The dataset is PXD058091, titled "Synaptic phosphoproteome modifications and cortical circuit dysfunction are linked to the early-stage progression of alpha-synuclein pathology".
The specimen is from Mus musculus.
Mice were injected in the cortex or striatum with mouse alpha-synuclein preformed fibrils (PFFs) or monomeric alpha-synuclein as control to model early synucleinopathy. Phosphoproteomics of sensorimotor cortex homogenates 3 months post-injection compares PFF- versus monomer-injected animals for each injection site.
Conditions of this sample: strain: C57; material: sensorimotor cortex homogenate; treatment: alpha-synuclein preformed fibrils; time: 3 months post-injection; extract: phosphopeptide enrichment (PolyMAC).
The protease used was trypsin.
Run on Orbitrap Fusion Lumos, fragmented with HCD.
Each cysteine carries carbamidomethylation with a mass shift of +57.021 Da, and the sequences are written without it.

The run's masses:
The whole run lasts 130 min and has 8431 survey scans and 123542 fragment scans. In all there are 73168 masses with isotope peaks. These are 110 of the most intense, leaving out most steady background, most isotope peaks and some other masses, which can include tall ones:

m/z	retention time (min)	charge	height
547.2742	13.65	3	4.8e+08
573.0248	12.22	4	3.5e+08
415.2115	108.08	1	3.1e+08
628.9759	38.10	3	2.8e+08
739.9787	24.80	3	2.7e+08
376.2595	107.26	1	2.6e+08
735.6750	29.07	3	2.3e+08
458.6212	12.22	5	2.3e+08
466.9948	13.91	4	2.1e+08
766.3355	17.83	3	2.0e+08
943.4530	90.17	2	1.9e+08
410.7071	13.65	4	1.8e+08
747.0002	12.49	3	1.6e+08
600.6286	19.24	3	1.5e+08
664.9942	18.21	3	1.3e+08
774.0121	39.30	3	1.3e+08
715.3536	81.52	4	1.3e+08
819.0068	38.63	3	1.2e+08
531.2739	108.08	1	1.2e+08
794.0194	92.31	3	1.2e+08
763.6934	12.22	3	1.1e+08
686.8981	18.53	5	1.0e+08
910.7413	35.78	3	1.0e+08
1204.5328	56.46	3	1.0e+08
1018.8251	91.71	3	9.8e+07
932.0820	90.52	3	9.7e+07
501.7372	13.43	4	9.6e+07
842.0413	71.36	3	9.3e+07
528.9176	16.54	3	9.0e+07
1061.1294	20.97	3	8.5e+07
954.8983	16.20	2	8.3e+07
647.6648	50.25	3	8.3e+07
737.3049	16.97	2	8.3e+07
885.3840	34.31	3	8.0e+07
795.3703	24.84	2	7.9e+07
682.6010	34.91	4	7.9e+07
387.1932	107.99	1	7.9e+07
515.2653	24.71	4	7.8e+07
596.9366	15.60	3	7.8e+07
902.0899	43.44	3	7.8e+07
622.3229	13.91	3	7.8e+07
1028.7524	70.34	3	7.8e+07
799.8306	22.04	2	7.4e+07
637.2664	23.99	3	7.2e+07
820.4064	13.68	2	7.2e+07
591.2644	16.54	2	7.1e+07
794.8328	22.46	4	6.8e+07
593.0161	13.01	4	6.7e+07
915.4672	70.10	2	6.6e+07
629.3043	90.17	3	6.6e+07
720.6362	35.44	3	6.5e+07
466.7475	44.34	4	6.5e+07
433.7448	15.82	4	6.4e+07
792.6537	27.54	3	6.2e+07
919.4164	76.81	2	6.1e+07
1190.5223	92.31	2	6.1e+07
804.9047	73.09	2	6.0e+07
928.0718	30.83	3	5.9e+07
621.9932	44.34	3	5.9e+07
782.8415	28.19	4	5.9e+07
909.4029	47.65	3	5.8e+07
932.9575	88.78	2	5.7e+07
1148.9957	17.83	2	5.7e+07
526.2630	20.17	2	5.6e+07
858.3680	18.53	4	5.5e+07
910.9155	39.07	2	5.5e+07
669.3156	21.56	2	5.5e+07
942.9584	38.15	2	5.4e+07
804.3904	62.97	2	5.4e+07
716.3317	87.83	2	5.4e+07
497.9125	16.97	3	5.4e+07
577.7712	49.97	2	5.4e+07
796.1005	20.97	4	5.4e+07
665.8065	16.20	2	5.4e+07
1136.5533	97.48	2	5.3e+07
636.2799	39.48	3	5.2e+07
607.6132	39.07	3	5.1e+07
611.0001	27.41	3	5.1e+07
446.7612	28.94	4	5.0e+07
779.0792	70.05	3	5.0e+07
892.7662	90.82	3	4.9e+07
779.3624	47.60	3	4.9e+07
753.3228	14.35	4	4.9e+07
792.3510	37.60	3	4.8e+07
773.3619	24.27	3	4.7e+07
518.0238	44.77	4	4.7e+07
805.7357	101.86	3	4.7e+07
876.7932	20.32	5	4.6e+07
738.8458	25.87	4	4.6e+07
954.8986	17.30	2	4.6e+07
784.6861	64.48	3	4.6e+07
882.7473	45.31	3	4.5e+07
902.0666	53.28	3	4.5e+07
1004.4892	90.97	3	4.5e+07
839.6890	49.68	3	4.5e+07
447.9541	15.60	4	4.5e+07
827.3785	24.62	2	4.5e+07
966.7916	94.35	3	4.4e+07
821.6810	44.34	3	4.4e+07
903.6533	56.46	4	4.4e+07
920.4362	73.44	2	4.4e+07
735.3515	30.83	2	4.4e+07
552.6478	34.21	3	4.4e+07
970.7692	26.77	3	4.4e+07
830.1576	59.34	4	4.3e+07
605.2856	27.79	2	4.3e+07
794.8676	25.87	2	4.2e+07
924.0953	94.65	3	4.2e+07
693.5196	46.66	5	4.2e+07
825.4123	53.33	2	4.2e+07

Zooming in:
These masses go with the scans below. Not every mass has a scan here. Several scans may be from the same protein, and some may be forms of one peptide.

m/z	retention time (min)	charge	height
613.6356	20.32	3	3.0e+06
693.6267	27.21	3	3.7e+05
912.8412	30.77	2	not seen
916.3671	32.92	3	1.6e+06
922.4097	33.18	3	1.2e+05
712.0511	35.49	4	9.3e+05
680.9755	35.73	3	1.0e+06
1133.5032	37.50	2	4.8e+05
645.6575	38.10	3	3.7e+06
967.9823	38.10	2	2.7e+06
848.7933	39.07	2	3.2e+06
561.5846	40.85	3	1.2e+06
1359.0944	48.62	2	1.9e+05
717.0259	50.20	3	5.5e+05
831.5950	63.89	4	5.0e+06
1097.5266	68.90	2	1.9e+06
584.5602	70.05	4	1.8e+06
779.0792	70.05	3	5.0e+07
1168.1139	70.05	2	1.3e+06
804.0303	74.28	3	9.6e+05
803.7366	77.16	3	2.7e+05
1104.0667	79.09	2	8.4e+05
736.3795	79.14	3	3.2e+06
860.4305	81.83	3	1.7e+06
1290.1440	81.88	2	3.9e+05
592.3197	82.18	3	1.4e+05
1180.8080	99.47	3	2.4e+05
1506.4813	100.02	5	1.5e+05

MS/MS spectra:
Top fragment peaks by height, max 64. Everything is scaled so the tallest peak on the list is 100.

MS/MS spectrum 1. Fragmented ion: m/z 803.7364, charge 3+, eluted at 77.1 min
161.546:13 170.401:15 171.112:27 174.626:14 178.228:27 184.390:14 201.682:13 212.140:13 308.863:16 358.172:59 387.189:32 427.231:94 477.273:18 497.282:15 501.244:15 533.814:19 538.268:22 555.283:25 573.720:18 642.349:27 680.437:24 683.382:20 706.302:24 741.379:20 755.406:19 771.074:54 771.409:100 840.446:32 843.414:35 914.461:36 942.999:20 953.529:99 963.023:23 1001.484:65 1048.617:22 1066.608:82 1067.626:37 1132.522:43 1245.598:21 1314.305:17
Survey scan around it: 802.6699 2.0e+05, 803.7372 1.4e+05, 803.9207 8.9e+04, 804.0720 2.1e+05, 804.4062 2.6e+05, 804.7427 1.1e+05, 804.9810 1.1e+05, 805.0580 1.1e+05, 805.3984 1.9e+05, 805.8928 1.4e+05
Matched peaks: 171.112 [b2], 387.189 [b4], 741.379 [b7], 840.446 [b8], 953.529 [b9], 477.273 [b9^2], 1066.608 [b10], 533.814 [b10^2], 942.999 [b17^2], 427.231 [y4-98], 555.283 [y5-98], 683.382 [y6-98], 843.414 [y7-98], 914.461 [y8-98], 1001.484 [y9-98], 501.244 [y9-98^2], 1132.522 [y10-98], 1245.598 [y11-98], 963.023 [y17-98^2], 1048.617 [b10-18], 771.074 [prec-98^3], 680.437 [int PKEVLL], 771.409 [prec-98^3 M+1]
Proposed peptide: VATDPKEVLLLMSACKQPS[Phospho]NK, very strong, 99%

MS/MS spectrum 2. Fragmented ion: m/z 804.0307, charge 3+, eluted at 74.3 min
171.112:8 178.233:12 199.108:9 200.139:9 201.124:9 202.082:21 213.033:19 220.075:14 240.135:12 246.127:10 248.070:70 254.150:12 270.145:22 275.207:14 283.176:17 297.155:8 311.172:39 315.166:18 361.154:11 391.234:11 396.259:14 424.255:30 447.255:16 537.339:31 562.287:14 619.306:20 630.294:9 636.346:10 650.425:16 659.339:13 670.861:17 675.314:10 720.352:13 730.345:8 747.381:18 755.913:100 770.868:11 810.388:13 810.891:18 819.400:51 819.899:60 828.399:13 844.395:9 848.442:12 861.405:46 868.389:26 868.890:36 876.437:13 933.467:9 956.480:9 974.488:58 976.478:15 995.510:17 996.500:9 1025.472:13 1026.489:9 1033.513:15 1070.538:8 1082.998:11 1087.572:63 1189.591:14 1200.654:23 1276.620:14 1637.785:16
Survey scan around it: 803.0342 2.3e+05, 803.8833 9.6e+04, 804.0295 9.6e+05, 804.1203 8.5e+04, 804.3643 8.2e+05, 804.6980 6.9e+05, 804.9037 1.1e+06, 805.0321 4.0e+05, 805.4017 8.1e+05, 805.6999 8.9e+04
Matched peaks: 391.234 [y3], 868.389 [y14^2], 1025.472 [y17^2], 248.070 [b2], 361.154 [b3], 675.314 [b6], 848.442 [y7-98], 995.510 [y8-98], 1189.591 [y10-98], 1276.620 [y11-98], 720.352 [y12-98^2], 770.868 [y13-98^2], 1637.785 [y14-98], 819.400 [y14-98^2], 976.478 [y17-98^2], 220.075 [a2], 297.155 [int LSN-18], 315.166 [int LSN], 819.899 [y14-98^2 M+1], 868.890 [y14^2 M+1]
Proposed peptide: SCLSNLPTYSGHFTMRS[Phospho]PFK, strong, 85%; SCLSNLPTYSGHFT[Phospho]MRSPFK, very weak, 15%
Same sequence; the site is what is uncertain.

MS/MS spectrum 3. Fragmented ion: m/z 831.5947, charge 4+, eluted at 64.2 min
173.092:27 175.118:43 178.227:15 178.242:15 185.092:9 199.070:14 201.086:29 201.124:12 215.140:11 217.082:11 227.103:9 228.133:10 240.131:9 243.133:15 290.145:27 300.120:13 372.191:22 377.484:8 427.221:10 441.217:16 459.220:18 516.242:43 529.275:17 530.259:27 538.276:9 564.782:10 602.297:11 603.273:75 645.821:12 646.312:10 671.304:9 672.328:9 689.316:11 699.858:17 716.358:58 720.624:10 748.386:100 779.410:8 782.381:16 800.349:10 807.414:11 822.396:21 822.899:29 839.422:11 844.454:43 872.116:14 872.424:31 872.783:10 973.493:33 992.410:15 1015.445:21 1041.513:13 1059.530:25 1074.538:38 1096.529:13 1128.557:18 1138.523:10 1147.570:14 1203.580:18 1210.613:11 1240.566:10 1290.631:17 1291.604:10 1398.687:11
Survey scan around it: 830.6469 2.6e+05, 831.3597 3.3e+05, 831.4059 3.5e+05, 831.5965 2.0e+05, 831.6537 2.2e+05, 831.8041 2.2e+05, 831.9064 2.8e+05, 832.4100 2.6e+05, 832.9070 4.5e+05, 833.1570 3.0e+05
Matched peaks: no assignments
Proposed peptide: unassigned

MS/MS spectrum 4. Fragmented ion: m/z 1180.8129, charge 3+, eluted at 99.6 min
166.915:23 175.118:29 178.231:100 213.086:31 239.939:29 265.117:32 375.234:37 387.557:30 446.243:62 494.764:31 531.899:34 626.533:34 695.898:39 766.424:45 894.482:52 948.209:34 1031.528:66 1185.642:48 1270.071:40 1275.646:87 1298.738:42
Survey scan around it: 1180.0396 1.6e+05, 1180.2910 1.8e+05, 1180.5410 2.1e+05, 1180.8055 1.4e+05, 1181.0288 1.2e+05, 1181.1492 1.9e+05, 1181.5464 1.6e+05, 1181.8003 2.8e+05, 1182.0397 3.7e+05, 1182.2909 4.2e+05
Matched peaks: 175.118 [y1], 375.234 [y3], 766.424 [y6], 894.482 [y7], 1031.528 [y8], 1275.646 [y10], 265.117 [a2]
Proposed peptide: YEEGESEAES[Phospho]ITSFMDVS[Phospho]NPFHQLYDTVR, very weak, 10%; YEEGES[Phospho]EAESITSFMDVS[Phospho]NPFHQLYDTVR, very weak, 5%; YEEGES[Phospho]EAES[Phospho]ITSFMDVSNPFHQLYDTVR, very weak, 5%; YEEGESEAES[Phospho]ITS[Phospho]FMDVSNPFHQLYDTVR, very weak, 5%
Same sequence; the site is what is uncertain.

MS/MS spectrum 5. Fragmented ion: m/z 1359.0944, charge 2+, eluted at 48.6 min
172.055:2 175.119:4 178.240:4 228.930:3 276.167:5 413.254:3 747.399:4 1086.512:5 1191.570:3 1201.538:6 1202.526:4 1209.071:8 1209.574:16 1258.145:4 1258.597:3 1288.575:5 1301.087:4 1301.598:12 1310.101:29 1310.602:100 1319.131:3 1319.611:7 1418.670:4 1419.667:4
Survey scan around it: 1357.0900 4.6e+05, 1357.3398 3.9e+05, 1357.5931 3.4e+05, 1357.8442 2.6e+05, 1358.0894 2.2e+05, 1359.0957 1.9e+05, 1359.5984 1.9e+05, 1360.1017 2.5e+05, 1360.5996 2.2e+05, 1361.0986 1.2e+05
Matched peaks: 175.119 [y1], 276.167 [y2], 747.399 [y7], 1086.512 [b10], 1201.538 [b11], 1319.611 [y13-98], 1418.670 [y14-98], 1209.071 [y23-98^2], 1310.101 [prec-98^2], 1209.574 [y23-98^2 M+1], 1419.667 [y14-98 M+1]
Proposed peptide: SDISERPSVDDVESETGS[Phospho]TGALETR, very weak, 35%; SDISERPSVDDVES[Phospho]ETGSTGALETR, very weak, 30%; SDISERPSVDDVESET[Phospho]GSTGALETR, very weak, 20%
Same sequence; the site is what is uncertain.

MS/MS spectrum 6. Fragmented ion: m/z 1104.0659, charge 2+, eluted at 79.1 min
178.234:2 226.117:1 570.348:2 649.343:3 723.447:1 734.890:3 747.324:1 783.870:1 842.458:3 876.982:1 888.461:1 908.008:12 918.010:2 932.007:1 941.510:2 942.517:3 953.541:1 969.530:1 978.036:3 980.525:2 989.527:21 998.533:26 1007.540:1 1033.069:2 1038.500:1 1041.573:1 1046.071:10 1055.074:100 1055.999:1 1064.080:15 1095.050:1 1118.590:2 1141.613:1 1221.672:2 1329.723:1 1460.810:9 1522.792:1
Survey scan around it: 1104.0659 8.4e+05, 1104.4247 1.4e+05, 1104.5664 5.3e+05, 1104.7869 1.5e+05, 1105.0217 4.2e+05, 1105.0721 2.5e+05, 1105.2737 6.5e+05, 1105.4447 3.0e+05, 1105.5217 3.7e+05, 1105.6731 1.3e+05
Matched peaks: 570.348 [y5], 1221.672 [y11], 1460.810 [y14], 908.008 [y17^2], 226.117 [b3], 747.324 [b7], 783.870 [b15^2], 1038.500 [b20^2], 942.517 [y18-98^2], 978.036 [y19-98^2], 649.343 [b7-98], 888.461 [b10-98], 1141.613 [b12-98], 734.890 [b15-98^2], 932.007 [b19-98^2], 989.527 [b20-98^2], 1055.074 [prec-98^2], 1095.050 [prec-18^2]
Proposed peptide: GPAS[Phospho]PTRPAAPRPTEAPLLDL, very strong, 98%

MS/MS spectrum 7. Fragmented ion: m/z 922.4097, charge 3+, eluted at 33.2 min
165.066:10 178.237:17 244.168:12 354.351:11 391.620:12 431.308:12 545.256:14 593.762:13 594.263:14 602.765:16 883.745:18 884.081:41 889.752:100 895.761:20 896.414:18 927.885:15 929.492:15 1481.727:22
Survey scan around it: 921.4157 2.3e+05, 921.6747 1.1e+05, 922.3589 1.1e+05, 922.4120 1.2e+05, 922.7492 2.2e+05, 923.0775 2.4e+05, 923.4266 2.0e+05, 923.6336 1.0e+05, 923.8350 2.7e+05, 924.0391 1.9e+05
Matched peaks: 929.492 [y8], 545.256 [b10^2], 602.765 [b11^2], 593.762 [b11-18^2], 889.752 [prec-98^3], 594.263 [b11-18^2 M+1]
Proposed peptide: RTGESARSEDDAAS[Phospho]GEHDIQIEGVR, weak, 40%; RTGESARS[Phospho]EDDAASGEHDIQIEGVR, very weak, 10%; RTGES[Phospho]ARSEDDAASGEHDIQIEGVR, very weak, 10%
Same sequence; the site is what is uncertain.

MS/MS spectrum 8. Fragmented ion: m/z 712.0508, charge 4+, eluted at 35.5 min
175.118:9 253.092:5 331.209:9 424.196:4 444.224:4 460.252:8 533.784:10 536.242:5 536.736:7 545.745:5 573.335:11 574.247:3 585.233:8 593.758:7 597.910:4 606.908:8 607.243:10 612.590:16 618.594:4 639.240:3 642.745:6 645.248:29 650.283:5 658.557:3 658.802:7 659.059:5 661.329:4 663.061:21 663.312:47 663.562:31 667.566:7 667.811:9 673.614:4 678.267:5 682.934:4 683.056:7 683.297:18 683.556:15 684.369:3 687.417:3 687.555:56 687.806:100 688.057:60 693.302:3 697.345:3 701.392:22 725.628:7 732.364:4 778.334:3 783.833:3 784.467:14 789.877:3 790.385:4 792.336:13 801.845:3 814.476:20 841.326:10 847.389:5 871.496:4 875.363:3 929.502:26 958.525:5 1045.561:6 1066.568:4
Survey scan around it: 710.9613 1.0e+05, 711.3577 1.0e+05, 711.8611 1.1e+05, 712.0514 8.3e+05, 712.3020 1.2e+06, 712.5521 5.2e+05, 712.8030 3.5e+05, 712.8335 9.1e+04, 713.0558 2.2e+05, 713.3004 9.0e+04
Matched peaks: 175.118 [y1], 331.209 [y3], 460.252 [y4], 573.335 [y5], 701.392 [y6], 814.476 [y7], 929.502 [y8], 1066.568 [y9], 533.784 [y9^2], 444.224 [b4], 585.233 [b10^2], 642.745 [b11^2], 678.267 [b12^2], 684.369 [y6-17], 661.329 [y12-98^2], 732.364 [y14-98^2], 789.877 [y15-98^2], 847.389 [y16-98^2], 536.242 [b10-98^2], 593.758 [b11-98^2], 841.326 [b16-98^2], 687.555 [prec-98^4], 687.806 [prec-98^4 M+1], 688.057 [prec-98^4 M+2], 790.385 [y15-98^2 M+1]
Proposed peptide: RTGES[Phospho]ARSEDDAAS[Phospho]GEHDIQIEGVR, weak, 45%; RTGESARS[Phospho]EDDAAS[Phospho]GEHDIQIEGVR, weak, 45%; RT[Phospho]GESARSEDDAAS[Phospho]GEHDIQIEGVR, very weak, 10%
Same sequence; the site is what is uncertain.

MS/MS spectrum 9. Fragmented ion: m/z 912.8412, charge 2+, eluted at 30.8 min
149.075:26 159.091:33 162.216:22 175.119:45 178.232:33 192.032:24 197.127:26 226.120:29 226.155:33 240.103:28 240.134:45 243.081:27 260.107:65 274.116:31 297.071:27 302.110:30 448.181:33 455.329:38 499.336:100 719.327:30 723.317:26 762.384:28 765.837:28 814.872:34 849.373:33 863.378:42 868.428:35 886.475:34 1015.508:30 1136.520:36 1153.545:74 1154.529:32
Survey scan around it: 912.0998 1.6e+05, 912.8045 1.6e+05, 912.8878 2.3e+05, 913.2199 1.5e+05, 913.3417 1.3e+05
Matched peaks: 499.336 [y4], 886.475 [y7], 1015.508 [y8], 159.091 [imm. W]
Proposed peptide: S[Phospho]S[Phospho]DWSSEEEEPVRK, very weak, 20%; S[Phospho]SDWSS[Phospho]EEEEPVRK, very weak, 20%; S[Phospho]SDWS[Phospho]SEEEEPVRK, very weak, 5%; SS[Phospho]DWSS[Phospho]EEEEPVRK, very weak, 5%
Same sequence; the site is what is uncertain.

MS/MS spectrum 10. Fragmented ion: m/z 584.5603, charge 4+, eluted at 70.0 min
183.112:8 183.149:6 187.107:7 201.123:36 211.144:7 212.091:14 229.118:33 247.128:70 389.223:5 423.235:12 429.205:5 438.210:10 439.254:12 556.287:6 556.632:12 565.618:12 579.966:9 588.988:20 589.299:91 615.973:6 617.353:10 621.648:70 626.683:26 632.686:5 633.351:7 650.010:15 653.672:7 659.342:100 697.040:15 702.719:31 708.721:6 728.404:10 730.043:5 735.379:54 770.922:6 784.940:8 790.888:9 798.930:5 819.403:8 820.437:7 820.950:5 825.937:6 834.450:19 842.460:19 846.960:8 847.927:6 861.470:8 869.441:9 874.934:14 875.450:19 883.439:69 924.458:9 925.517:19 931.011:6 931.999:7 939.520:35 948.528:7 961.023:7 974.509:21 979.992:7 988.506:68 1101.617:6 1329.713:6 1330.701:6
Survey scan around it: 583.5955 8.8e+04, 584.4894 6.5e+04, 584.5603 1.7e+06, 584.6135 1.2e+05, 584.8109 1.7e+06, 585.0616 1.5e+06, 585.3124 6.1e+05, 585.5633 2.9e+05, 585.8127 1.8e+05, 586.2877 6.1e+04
Matched peaks: 247.128 [y2], 438.210 [b8^2], 847.927 [b16^2], 565.618 [b16^3], 883.439 [b17^2], 589.299 [b17^3], 621.648 [b18^3], 988.506 [b19^2], 659.342 [b19^3], 697.040 [b20^3], 735.379 [b21^3], 229.118 [y2-18], 423.235 [b5-98], 389.223 [b8-98^2], 429.205 [b8-18^2], 798.930 [b16-98^2], 834.450 [b17-98^2], 874.934 [b17-17^2], 939.520 [b19-98^2], 979.992 [b19-17^2], 183.149 [int PL-28], 211.144 [int PL], 439.254 [int PLLD]
Proposed peptide: KGPAS[Phospho]PTRPAAPRPTEAPLLDL, strong, 85%

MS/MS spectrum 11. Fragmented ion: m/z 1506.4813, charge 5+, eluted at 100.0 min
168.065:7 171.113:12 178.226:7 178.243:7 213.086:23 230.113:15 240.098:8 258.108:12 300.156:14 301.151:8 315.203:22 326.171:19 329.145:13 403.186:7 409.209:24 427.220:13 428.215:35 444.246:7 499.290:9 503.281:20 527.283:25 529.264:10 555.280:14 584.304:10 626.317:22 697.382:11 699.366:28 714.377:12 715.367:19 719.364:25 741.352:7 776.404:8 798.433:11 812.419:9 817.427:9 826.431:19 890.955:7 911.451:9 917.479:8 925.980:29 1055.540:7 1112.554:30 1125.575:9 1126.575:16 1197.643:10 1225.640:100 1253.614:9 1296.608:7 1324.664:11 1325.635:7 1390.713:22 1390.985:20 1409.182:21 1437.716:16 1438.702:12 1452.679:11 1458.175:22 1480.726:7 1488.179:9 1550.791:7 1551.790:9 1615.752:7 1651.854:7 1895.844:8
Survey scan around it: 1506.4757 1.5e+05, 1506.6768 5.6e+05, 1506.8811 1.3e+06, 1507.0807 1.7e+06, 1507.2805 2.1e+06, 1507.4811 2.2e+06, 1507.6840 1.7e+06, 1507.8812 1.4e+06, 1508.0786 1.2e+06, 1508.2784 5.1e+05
Matched peaks: no assignments
Proposed peptide: no confident match

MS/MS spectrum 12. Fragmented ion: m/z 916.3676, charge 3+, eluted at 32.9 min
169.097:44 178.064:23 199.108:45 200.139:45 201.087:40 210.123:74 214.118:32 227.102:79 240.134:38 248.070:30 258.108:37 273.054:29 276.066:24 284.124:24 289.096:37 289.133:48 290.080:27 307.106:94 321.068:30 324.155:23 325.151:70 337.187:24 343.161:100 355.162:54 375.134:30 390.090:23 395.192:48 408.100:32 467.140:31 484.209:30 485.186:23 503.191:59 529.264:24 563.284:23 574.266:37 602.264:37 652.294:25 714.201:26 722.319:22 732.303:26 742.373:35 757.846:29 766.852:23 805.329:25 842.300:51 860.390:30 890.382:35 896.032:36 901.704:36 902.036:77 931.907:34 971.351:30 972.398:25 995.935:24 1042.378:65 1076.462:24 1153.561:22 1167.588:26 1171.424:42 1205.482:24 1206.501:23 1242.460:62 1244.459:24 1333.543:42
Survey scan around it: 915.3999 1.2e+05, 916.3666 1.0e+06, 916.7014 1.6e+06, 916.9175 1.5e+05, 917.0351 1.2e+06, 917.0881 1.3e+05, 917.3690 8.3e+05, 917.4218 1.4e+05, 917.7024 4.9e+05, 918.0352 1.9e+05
Matched peaks: 201.087 [b2], 395.192 [b4], 652.294 [b7], 890.382 [y7-98], 971.351 [y7-17]
Proposed peptide: EAPPGAEAQT[Phospho]MVGPVEDPCM[Oxidation]S[Phospho]ERI, very weak, 35%

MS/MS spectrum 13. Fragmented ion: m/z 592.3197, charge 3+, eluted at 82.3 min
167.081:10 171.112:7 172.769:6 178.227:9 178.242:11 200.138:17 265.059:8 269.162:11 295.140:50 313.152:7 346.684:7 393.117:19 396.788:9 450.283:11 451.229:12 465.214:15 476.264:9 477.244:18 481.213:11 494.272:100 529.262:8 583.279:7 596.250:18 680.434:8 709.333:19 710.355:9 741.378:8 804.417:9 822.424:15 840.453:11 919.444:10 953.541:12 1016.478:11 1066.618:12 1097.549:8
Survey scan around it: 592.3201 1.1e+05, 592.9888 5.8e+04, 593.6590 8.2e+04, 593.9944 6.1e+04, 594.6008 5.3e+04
Relative to scan 1, the neutral mass is about 634.25 Da lighter. The peaks in common include scan 1's b2, b7, b8, b9 and b10.
Matched peaks: 465.214 [y4], 596.250 [y5], 709.333 [y6], 822.424 [y7], 171.112 [b2], 741.378 [b7], 840.453 [b8], 953.541 [b9], 1066.618 [b10], 804.417 [y7-18], 680.434 [int PKEVLL]
Proposed peptide: VATDPKEVLLLMSACK, strong, 90%

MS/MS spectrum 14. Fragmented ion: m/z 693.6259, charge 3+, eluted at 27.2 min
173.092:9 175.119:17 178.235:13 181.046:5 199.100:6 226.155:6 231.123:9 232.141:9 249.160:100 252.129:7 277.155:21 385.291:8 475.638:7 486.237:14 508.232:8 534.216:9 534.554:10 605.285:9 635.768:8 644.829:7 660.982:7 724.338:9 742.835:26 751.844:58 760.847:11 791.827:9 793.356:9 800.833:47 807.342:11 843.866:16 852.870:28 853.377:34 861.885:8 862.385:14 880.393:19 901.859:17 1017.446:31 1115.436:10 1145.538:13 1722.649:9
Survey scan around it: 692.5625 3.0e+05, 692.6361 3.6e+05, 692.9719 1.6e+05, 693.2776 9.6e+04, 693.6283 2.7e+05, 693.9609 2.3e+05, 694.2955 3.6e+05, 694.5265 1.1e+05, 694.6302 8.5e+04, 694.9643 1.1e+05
Matched peaks: 175.119 [y1], 232.141 [y2], 724.338 [y6], 1115.436 [y9], 800.833 [y13^2], 901.859 [y15^2], 277.155 [b2], 793.356 [y7-98], 880.393 [y8-98], 1017.446 [y9-98], 1145.538 [y10-98], 751.844 [y13-98^2], 791.827 [y13-18^2], 852.870 [y15-98^2], 249.160 [a2], 486.237 [int PMEK], 853.377 [y15-98^2 M+1]
Proposed peptide: YLSDPMEKHSS[Phospho]SYNQGR, strong, 85%; YLSDPMEKHS[Phospho]SSYNQGR, very weak, 10%
Same sequence; the site is what is uncertain.

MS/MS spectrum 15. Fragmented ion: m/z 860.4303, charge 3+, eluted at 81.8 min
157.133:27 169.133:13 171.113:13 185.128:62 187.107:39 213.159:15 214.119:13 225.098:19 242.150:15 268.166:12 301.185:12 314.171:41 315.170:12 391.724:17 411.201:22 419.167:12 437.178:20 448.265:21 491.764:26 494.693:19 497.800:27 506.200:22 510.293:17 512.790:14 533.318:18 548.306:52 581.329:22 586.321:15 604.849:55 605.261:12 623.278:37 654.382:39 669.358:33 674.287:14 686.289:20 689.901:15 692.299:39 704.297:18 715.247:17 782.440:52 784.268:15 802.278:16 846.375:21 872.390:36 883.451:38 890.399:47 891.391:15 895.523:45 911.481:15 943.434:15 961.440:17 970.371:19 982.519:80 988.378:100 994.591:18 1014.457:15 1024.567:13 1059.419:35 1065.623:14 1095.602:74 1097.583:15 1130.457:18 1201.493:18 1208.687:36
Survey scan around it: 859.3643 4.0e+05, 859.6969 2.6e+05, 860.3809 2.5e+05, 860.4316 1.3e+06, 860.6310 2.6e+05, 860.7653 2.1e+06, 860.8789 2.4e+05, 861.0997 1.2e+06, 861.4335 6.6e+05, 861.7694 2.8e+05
Matched peaks: 187.107 [y2], 411.201 [y4], 623.278 [y6], 988.378 [y9], 494.693 [y9^2], 1059.419 [y10], 1130.457 [y11], 1201.493 [y12], 185.128 [b2], 314.171 [b3], 510.293 [b5], 581.329 [b6], 883.451 [b9], 982.519 [b10], 1095.602 [b11], 1208.687 [b12], 692.299 [y7-98], 890.399 [y9-98], 970.371 [y9-18], 961.440 [y10-98], 157.133 [a2], 171.113 [int VA], 213.159 [int VL], 214.119 [int AAA], 225.098 [int HS], 242.150 [int VAA], 268.166 [int PVA], 437.178 [int PDHS], 715.247 [int PTS[Phospho]PDH]
Proposed peptide: LAEPVASSQVLIVAAAAPTS[Phospho]PDHSPA, very strong, 99%

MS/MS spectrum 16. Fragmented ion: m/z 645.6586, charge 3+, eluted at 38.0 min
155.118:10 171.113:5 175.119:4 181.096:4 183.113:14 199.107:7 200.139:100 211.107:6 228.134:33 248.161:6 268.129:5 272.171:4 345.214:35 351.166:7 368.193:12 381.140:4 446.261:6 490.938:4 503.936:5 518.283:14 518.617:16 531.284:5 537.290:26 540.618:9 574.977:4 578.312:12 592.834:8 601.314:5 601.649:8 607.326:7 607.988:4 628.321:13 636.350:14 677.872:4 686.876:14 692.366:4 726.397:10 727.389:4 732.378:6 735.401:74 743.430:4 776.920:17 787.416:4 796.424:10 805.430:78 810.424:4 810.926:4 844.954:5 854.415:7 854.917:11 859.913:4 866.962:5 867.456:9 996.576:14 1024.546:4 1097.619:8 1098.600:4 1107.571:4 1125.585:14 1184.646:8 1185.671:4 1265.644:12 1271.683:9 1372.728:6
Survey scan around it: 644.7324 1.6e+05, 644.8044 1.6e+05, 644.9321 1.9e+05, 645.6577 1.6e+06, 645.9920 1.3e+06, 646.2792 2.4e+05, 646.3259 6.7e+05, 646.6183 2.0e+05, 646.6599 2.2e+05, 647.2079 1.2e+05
Matched peaks: 248.161 [y2], 345.214 [y3], 446.261 [y4], 743.430 [y7], 996.576 [y9], 1097.619 [y10], 1184.646 [y11], 592.834 [y11^2], 1271.683 [y12], 636.350 [y12^2], 1372.728 [y13], 686.876 [y13^2], 735.401 [y14^2], 854.415 [y16^2], 228.134 [b2], 726.397 [y7-17], 677.872 [y13-18^2], 776.920 [y15-98^2], 805.430 [y16-98^2], 211.107 [b2-17], 268.129 [b3-17], 368.193 [b4-98], 200.139 [a2], 171.113 [int LG], 181.096 [int PT-18], 199.107 [int PT], 854.917 [y16^2 M+1]
Proposed peptide: NLGT[Phospho]PTSSTPRPSITPTK, very strong, 99%

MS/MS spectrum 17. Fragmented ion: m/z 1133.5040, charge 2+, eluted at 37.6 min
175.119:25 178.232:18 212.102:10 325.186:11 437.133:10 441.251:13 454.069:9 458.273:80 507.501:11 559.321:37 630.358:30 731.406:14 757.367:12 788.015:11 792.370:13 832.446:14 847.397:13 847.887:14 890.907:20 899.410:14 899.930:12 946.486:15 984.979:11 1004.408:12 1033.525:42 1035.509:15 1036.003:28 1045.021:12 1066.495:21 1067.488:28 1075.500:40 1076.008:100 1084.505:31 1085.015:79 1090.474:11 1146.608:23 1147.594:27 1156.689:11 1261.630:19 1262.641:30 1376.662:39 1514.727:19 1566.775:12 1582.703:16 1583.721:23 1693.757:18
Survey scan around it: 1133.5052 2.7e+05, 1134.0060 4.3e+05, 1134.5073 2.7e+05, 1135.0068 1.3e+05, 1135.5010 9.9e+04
Matched peaks: 175.119 [y1], 458.273 [y4], 559.321 [y5], 630.358 [y6], 731.406 [y7], 832.446 [y8], 946.486 [y9], 1033.525 [y10], 1146.608 [y11], 1261.630 [y12], 1376.662 [y13], 757.367 [y14^2], 441.251 [y4-17], 1583.721 [y15-17], 899.410 [y17-98^2], 792.370 [b8-98], 1084.505 [prec-98^2], 1262.641 [y12 M+1]
Proposed peptide: EAGLS[Phospho]QSHDDLSNTTATPSVR, weak, 55%; EAGLSQS[Phospho]HDDLSNTTATPSVR, weak, 45%
Same sequence; the site is what is uncertain.

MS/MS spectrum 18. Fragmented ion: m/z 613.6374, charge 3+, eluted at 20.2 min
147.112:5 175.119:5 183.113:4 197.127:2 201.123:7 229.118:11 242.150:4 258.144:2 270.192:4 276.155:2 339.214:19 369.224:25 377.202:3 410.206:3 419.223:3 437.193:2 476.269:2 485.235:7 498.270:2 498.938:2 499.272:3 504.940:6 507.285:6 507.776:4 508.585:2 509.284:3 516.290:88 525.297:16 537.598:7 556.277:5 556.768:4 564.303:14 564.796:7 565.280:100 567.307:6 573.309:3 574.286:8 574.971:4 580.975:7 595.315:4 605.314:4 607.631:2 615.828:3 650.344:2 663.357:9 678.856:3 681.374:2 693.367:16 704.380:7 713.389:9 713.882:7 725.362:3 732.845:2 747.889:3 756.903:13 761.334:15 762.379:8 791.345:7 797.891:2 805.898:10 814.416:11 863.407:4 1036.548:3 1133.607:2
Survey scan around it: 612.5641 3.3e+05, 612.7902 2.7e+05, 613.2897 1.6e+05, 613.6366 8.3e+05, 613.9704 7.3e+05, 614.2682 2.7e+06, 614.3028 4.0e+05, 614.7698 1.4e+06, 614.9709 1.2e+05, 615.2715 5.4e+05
Matched peaks: 147.112 [y1], 276.155 [y2], 377.202 [y3], 476.269 [y4], 605.314 [y5], 704.380 [y6], 762.379 [y13^2], 508.585 [y13^3], 805.898 [y14^2], 537.598 [y14^3], 863.407 [y15^2], 229.118 [b2], 258.144 [y2-18], 713.389 [y13-98^2], 756.903 [y14-98^2], 814.416 [y15-98^2], 725.362 [b7-98], 201.123 [a2], 580.975 [prec-98^3], 607.631 [prec-18^3]
Proposed peptide: LDSPSRS[Phospho]PSKVEVTEK, moderate, 65%; LDSPSRSPS[Phospho]KVEVTEK, very weak, 20%; LDSPS[Phospho]RSPSKVEVTEK, very weak, 15%
Same sequence; the site is what is uncertain.

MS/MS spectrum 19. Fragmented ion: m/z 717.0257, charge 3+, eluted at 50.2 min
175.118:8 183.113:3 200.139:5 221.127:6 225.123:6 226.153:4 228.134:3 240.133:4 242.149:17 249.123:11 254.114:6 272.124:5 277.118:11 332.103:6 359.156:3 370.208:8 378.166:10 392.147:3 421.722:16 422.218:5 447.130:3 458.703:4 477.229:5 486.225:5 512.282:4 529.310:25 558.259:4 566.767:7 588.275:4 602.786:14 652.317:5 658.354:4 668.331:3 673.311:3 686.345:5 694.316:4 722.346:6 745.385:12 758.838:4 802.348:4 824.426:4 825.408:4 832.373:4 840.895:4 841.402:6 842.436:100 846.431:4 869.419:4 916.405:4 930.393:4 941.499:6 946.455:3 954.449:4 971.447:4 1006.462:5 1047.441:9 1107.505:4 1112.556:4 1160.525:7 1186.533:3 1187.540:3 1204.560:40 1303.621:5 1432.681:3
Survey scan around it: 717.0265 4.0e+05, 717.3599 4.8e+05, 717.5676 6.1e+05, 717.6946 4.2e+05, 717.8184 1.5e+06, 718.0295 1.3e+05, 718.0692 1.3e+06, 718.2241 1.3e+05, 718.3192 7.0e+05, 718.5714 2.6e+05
Matched peaks: 1006.462 [y8], 1107.505 [y9], 1204.560 [y10], 602.786 [y10^2], 652.317 [y11^2], 840.895 [y14^2], 954.449 [y16^2], 242.149 [b2], 370.208 [b3], 846.431 [b7], 1303.621 [b11], 1432.681 [b12], 1186.533 [y10-18], 1187.540 [y10-17], 832.373 [y14-17^2], 225.123 [b2-17], 378.166 [int TFE], 477.229 [int VTFE], 841.402 [y14^2 M+1]
Proposed peptide: LQQVTFEVPTCEGKEQQK, very strong, 99%

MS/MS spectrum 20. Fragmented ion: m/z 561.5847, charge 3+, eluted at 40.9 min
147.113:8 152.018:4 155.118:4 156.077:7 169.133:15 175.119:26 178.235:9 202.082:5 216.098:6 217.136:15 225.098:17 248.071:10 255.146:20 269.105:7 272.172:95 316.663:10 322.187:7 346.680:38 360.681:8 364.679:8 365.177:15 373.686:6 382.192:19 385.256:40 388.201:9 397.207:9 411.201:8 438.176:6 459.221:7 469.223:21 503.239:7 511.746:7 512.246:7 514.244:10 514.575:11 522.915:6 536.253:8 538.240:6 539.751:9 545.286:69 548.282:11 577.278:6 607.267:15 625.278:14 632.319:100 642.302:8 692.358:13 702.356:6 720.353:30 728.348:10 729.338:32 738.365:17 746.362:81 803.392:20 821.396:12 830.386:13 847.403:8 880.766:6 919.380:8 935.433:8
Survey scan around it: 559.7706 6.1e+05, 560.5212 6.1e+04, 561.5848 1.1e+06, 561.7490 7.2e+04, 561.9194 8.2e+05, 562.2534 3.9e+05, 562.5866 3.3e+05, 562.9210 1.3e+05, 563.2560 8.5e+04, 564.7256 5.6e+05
Matched peaks: 175.119 [y1], 272.172 [y2], 385.256 [y3], 545.286 [y4], 632.319 [y5], 316.663 [y5^2], 746.362 [y6], 373.686 [y6^2], 847.403 [y7], 382.192 [b3], 469.223 [b4], 255.146 [y2-17], 728.348 [y6-18], 729.338 [y6-17], 364.679 [y6-18^2], 830.386 [y7-17], 538.240 [b5-98], 625.278 [b6-98], 738.365 [b7-98], 919.380 [b8-18], 217.136 [a2], 202.082 [int NS], 216.098 [int TN], 225.098 [int HS], 248.071 [int SC], 269.105 [int MH]
Proposed peptide: LMHSS[Phospho]SLTNSCIPR, weak, 50%; LMHSSS[Phospho]LTNSCIPR, weak, 40%; LMHS[Phospho]SSLTNSCIPR, very weak, 5%
Same sequence; the site is what is uncertain.

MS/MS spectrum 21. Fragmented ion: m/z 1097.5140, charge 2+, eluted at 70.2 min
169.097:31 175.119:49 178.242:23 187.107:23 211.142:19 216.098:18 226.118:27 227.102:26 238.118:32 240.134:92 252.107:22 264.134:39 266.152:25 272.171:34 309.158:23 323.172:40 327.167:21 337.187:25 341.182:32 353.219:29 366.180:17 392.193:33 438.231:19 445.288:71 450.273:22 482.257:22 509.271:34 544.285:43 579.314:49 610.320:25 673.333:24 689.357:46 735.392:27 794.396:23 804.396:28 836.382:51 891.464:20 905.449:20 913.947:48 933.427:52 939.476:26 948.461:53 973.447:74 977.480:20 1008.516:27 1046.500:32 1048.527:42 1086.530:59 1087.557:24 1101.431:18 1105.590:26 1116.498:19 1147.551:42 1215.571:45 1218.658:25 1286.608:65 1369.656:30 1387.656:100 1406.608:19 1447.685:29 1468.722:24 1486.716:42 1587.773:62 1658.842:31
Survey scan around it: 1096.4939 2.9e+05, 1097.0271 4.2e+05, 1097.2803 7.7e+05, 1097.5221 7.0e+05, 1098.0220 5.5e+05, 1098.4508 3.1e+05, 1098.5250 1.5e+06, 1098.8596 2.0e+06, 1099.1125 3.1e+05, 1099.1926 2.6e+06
Matched peaks: 175.119 [y1], 272.171 [y2], 544.285 [y5], 673.333 [y6], 836.382 [y7], 973.447 [y8], 1086.530 [y9], 1215.571 [y10], 1286.608 [y11], 1387.656 [y12], 1486.716 [y13], 1587.773 [y14], 794.396 [y14^2], 913.947 [y17^2], 1369.656 [y12-18], 1468.722 [y13-18], 905.449 [y17-17^2], 948.461 [y18-98^2], 438.231 [b5-98], 509.271 [b6-98], 610.320 [b7-98], 1048.527 [prec-98^2], 169.097 [int PA], 240.134 [int PAA], 341.182 [int PAAT]
Proposed peptide: SLS[Phospho]PAATVTAELHYEQGSPR, strong, 95%

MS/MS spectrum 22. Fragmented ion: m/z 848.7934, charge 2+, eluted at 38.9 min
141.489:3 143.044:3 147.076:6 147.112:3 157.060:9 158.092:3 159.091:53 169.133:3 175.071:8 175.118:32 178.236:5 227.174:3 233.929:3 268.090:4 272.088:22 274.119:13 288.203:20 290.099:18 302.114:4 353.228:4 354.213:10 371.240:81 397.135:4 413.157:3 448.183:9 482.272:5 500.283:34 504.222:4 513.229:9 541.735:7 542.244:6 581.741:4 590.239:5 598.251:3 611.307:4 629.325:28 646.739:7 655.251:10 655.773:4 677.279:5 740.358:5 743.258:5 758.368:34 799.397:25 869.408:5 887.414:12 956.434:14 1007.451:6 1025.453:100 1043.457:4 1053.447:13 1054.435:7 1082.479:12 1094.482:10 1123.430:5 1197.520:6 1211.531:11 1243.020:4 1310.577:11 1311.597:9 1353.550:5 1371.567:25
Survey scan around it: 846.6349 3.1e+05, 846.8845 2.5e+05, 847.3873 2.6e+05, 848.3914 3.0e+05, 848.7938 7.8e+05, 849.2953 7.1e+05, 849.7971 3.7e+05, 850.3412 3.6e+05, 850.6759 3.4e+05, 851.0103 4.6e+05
Matched peaks: 175.118 [y1], 371.240 [y3], 500.283 [y4], 629.325 [y5], 758.368 [y6], 887.414 [y7], 175.071 [b2], 290.099 [b3], 158.092 [y1-17], 353.228 [y3-18], 354.213 [y3-17], 482.272 [y4-18], 740.358 [y6-18], 869.408 [y7-18], 956.434 [y8-98], 1123.430 [y9-98], 157.060 [b2-18], 272.088 [b3-18], 147.076 [a2], 274.119 [int DW-28], 302.114 [int DW], 159.091 [imm. W]
Proposed peptide: SSDWS[Phospho]S[Phospho]EEEEPVR, very strong, 98%

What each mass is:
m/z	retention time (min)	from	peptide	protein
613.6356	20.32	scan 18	LDSPSRS[Phospho]PSKVEVTEK (site uncertain)	C2cd2l
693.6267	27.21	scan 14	YLSDPMEKHSS[Phospho]SYNQGR (site uncertain)	Synpr
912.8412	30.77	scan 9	S[Phospho]S[Phospho]DWSSEEEEPVRK (only a guess)	Atl1, if the peptide is right
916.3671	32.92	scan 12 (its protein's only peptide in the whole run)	EAPPGAEAQT[Phospho]MVGPVEDPCM[Oxidation]S[Phospho]ERI (only a guess)	Nme9, if the peptide is right (rests on one peptide)
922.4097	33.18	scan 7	RTGESARSEDDAAS[Phospho]GEHDIQIEGVR (only a guess)	Svop, if the peptide is right
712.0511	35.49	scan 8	RTGES[Phospho]ARSEDDAAS[Phospho]GEHDIQIEGVR (site uncertain)	Svop
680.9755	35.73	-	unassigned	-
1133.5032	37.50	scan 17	EAGLS[Phospho]QSHDDLSNTTATPSVR (site uncertain)	C2cd2l
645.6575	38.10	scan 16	NLGT[Phospho]PTSSTPRPSITPTK	C2cd2l
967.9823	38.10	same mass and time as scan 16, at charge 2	NLGT[Phospho]PTSSTPRPSITPTK	C2cd2l
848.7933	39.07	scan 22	SSDWS[Phospho]S[Phospho]EEEEPVR	Atl1
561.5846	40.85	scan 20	LMHSS[Phospho]SLTNSCIPR (site uncertain)	Pde4d
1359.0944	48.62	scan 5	SDISERPSVDDVESETGS[Phospho]TGALETR (site uncertain)	C2cd2l
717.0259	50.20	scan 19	LQQVTFEVPTCEGKEQQK	Synpr
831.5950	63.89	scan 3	unassigned	-
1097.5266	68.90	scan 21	SLS[Phospho]PAATVTAELHYEQGSPR	C2cd2l
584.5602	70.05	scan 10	KGPAS[Phospho]PTRPAAPRPTEAPLLDL	Dnm1
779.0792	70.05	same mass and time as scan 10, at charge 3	KGPAS[Phospho]PTRPAAPRPTEAPLLDL	Dnm1
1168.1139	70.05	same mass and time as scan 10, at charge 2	KGPAS[Phospho]PTRPAAPRPTEAPLLDL	Dnm1
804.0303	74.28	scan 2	SCLSNLPTYSGHFTMRS[Phospho]PFK (site uncertain)	Grin2a
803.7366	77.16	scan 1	VATDPKEVLLLMSACKQPS[Phospho]NK	Synpr
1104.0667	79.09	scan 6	GPAS[Phospho]PTRPAAPRPTEAPLLDL	Dnm1
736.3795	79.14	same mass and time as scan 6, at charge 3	GPAS[Phospho]PTRPAAPRPTEAPLLDL	Dnm1
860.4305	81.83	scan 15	LAEPVASSQVLIVAAAAPTS[Phospho]PDHSPA	Cbarp
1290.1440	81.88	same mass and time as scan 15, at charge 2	LAEPVASSQVLIVAAAAPTS[Phospho]PDHSPA	Cbarp
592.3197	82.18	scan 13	VATDPKEVLLLMSACK	Synpr
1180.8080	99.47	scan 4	YEEGESEAES[Phospho]ITSFMDVS[Phospho]NPFHQLYDTVR (only a guess)	Pbrm1, if the peptide is right
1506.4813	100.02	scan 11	unassigned	-

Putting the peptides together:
- Scans 1, 13, 14 and 19: 4 peptides of Synaptoporin (Synpr, Q8BGN8). These scans cover residues 51-68, 144-164 and 210-226 of its 265 residues.
- Scans 5, 16, 17, 18 and 21: 5 peptides of Phospholipid transfer protein C2CD2L (C2cd2l, Q80X80). These scans cover residues 394-431, 462-477, 606-630 and 656-676 of its 706 residues.
- Scans 6 and 10: 2 peptides of Isoform 6 of Dynamin-1 (Dnm1, P39053-6). These scans cover residues 843-864 of its 864 residues.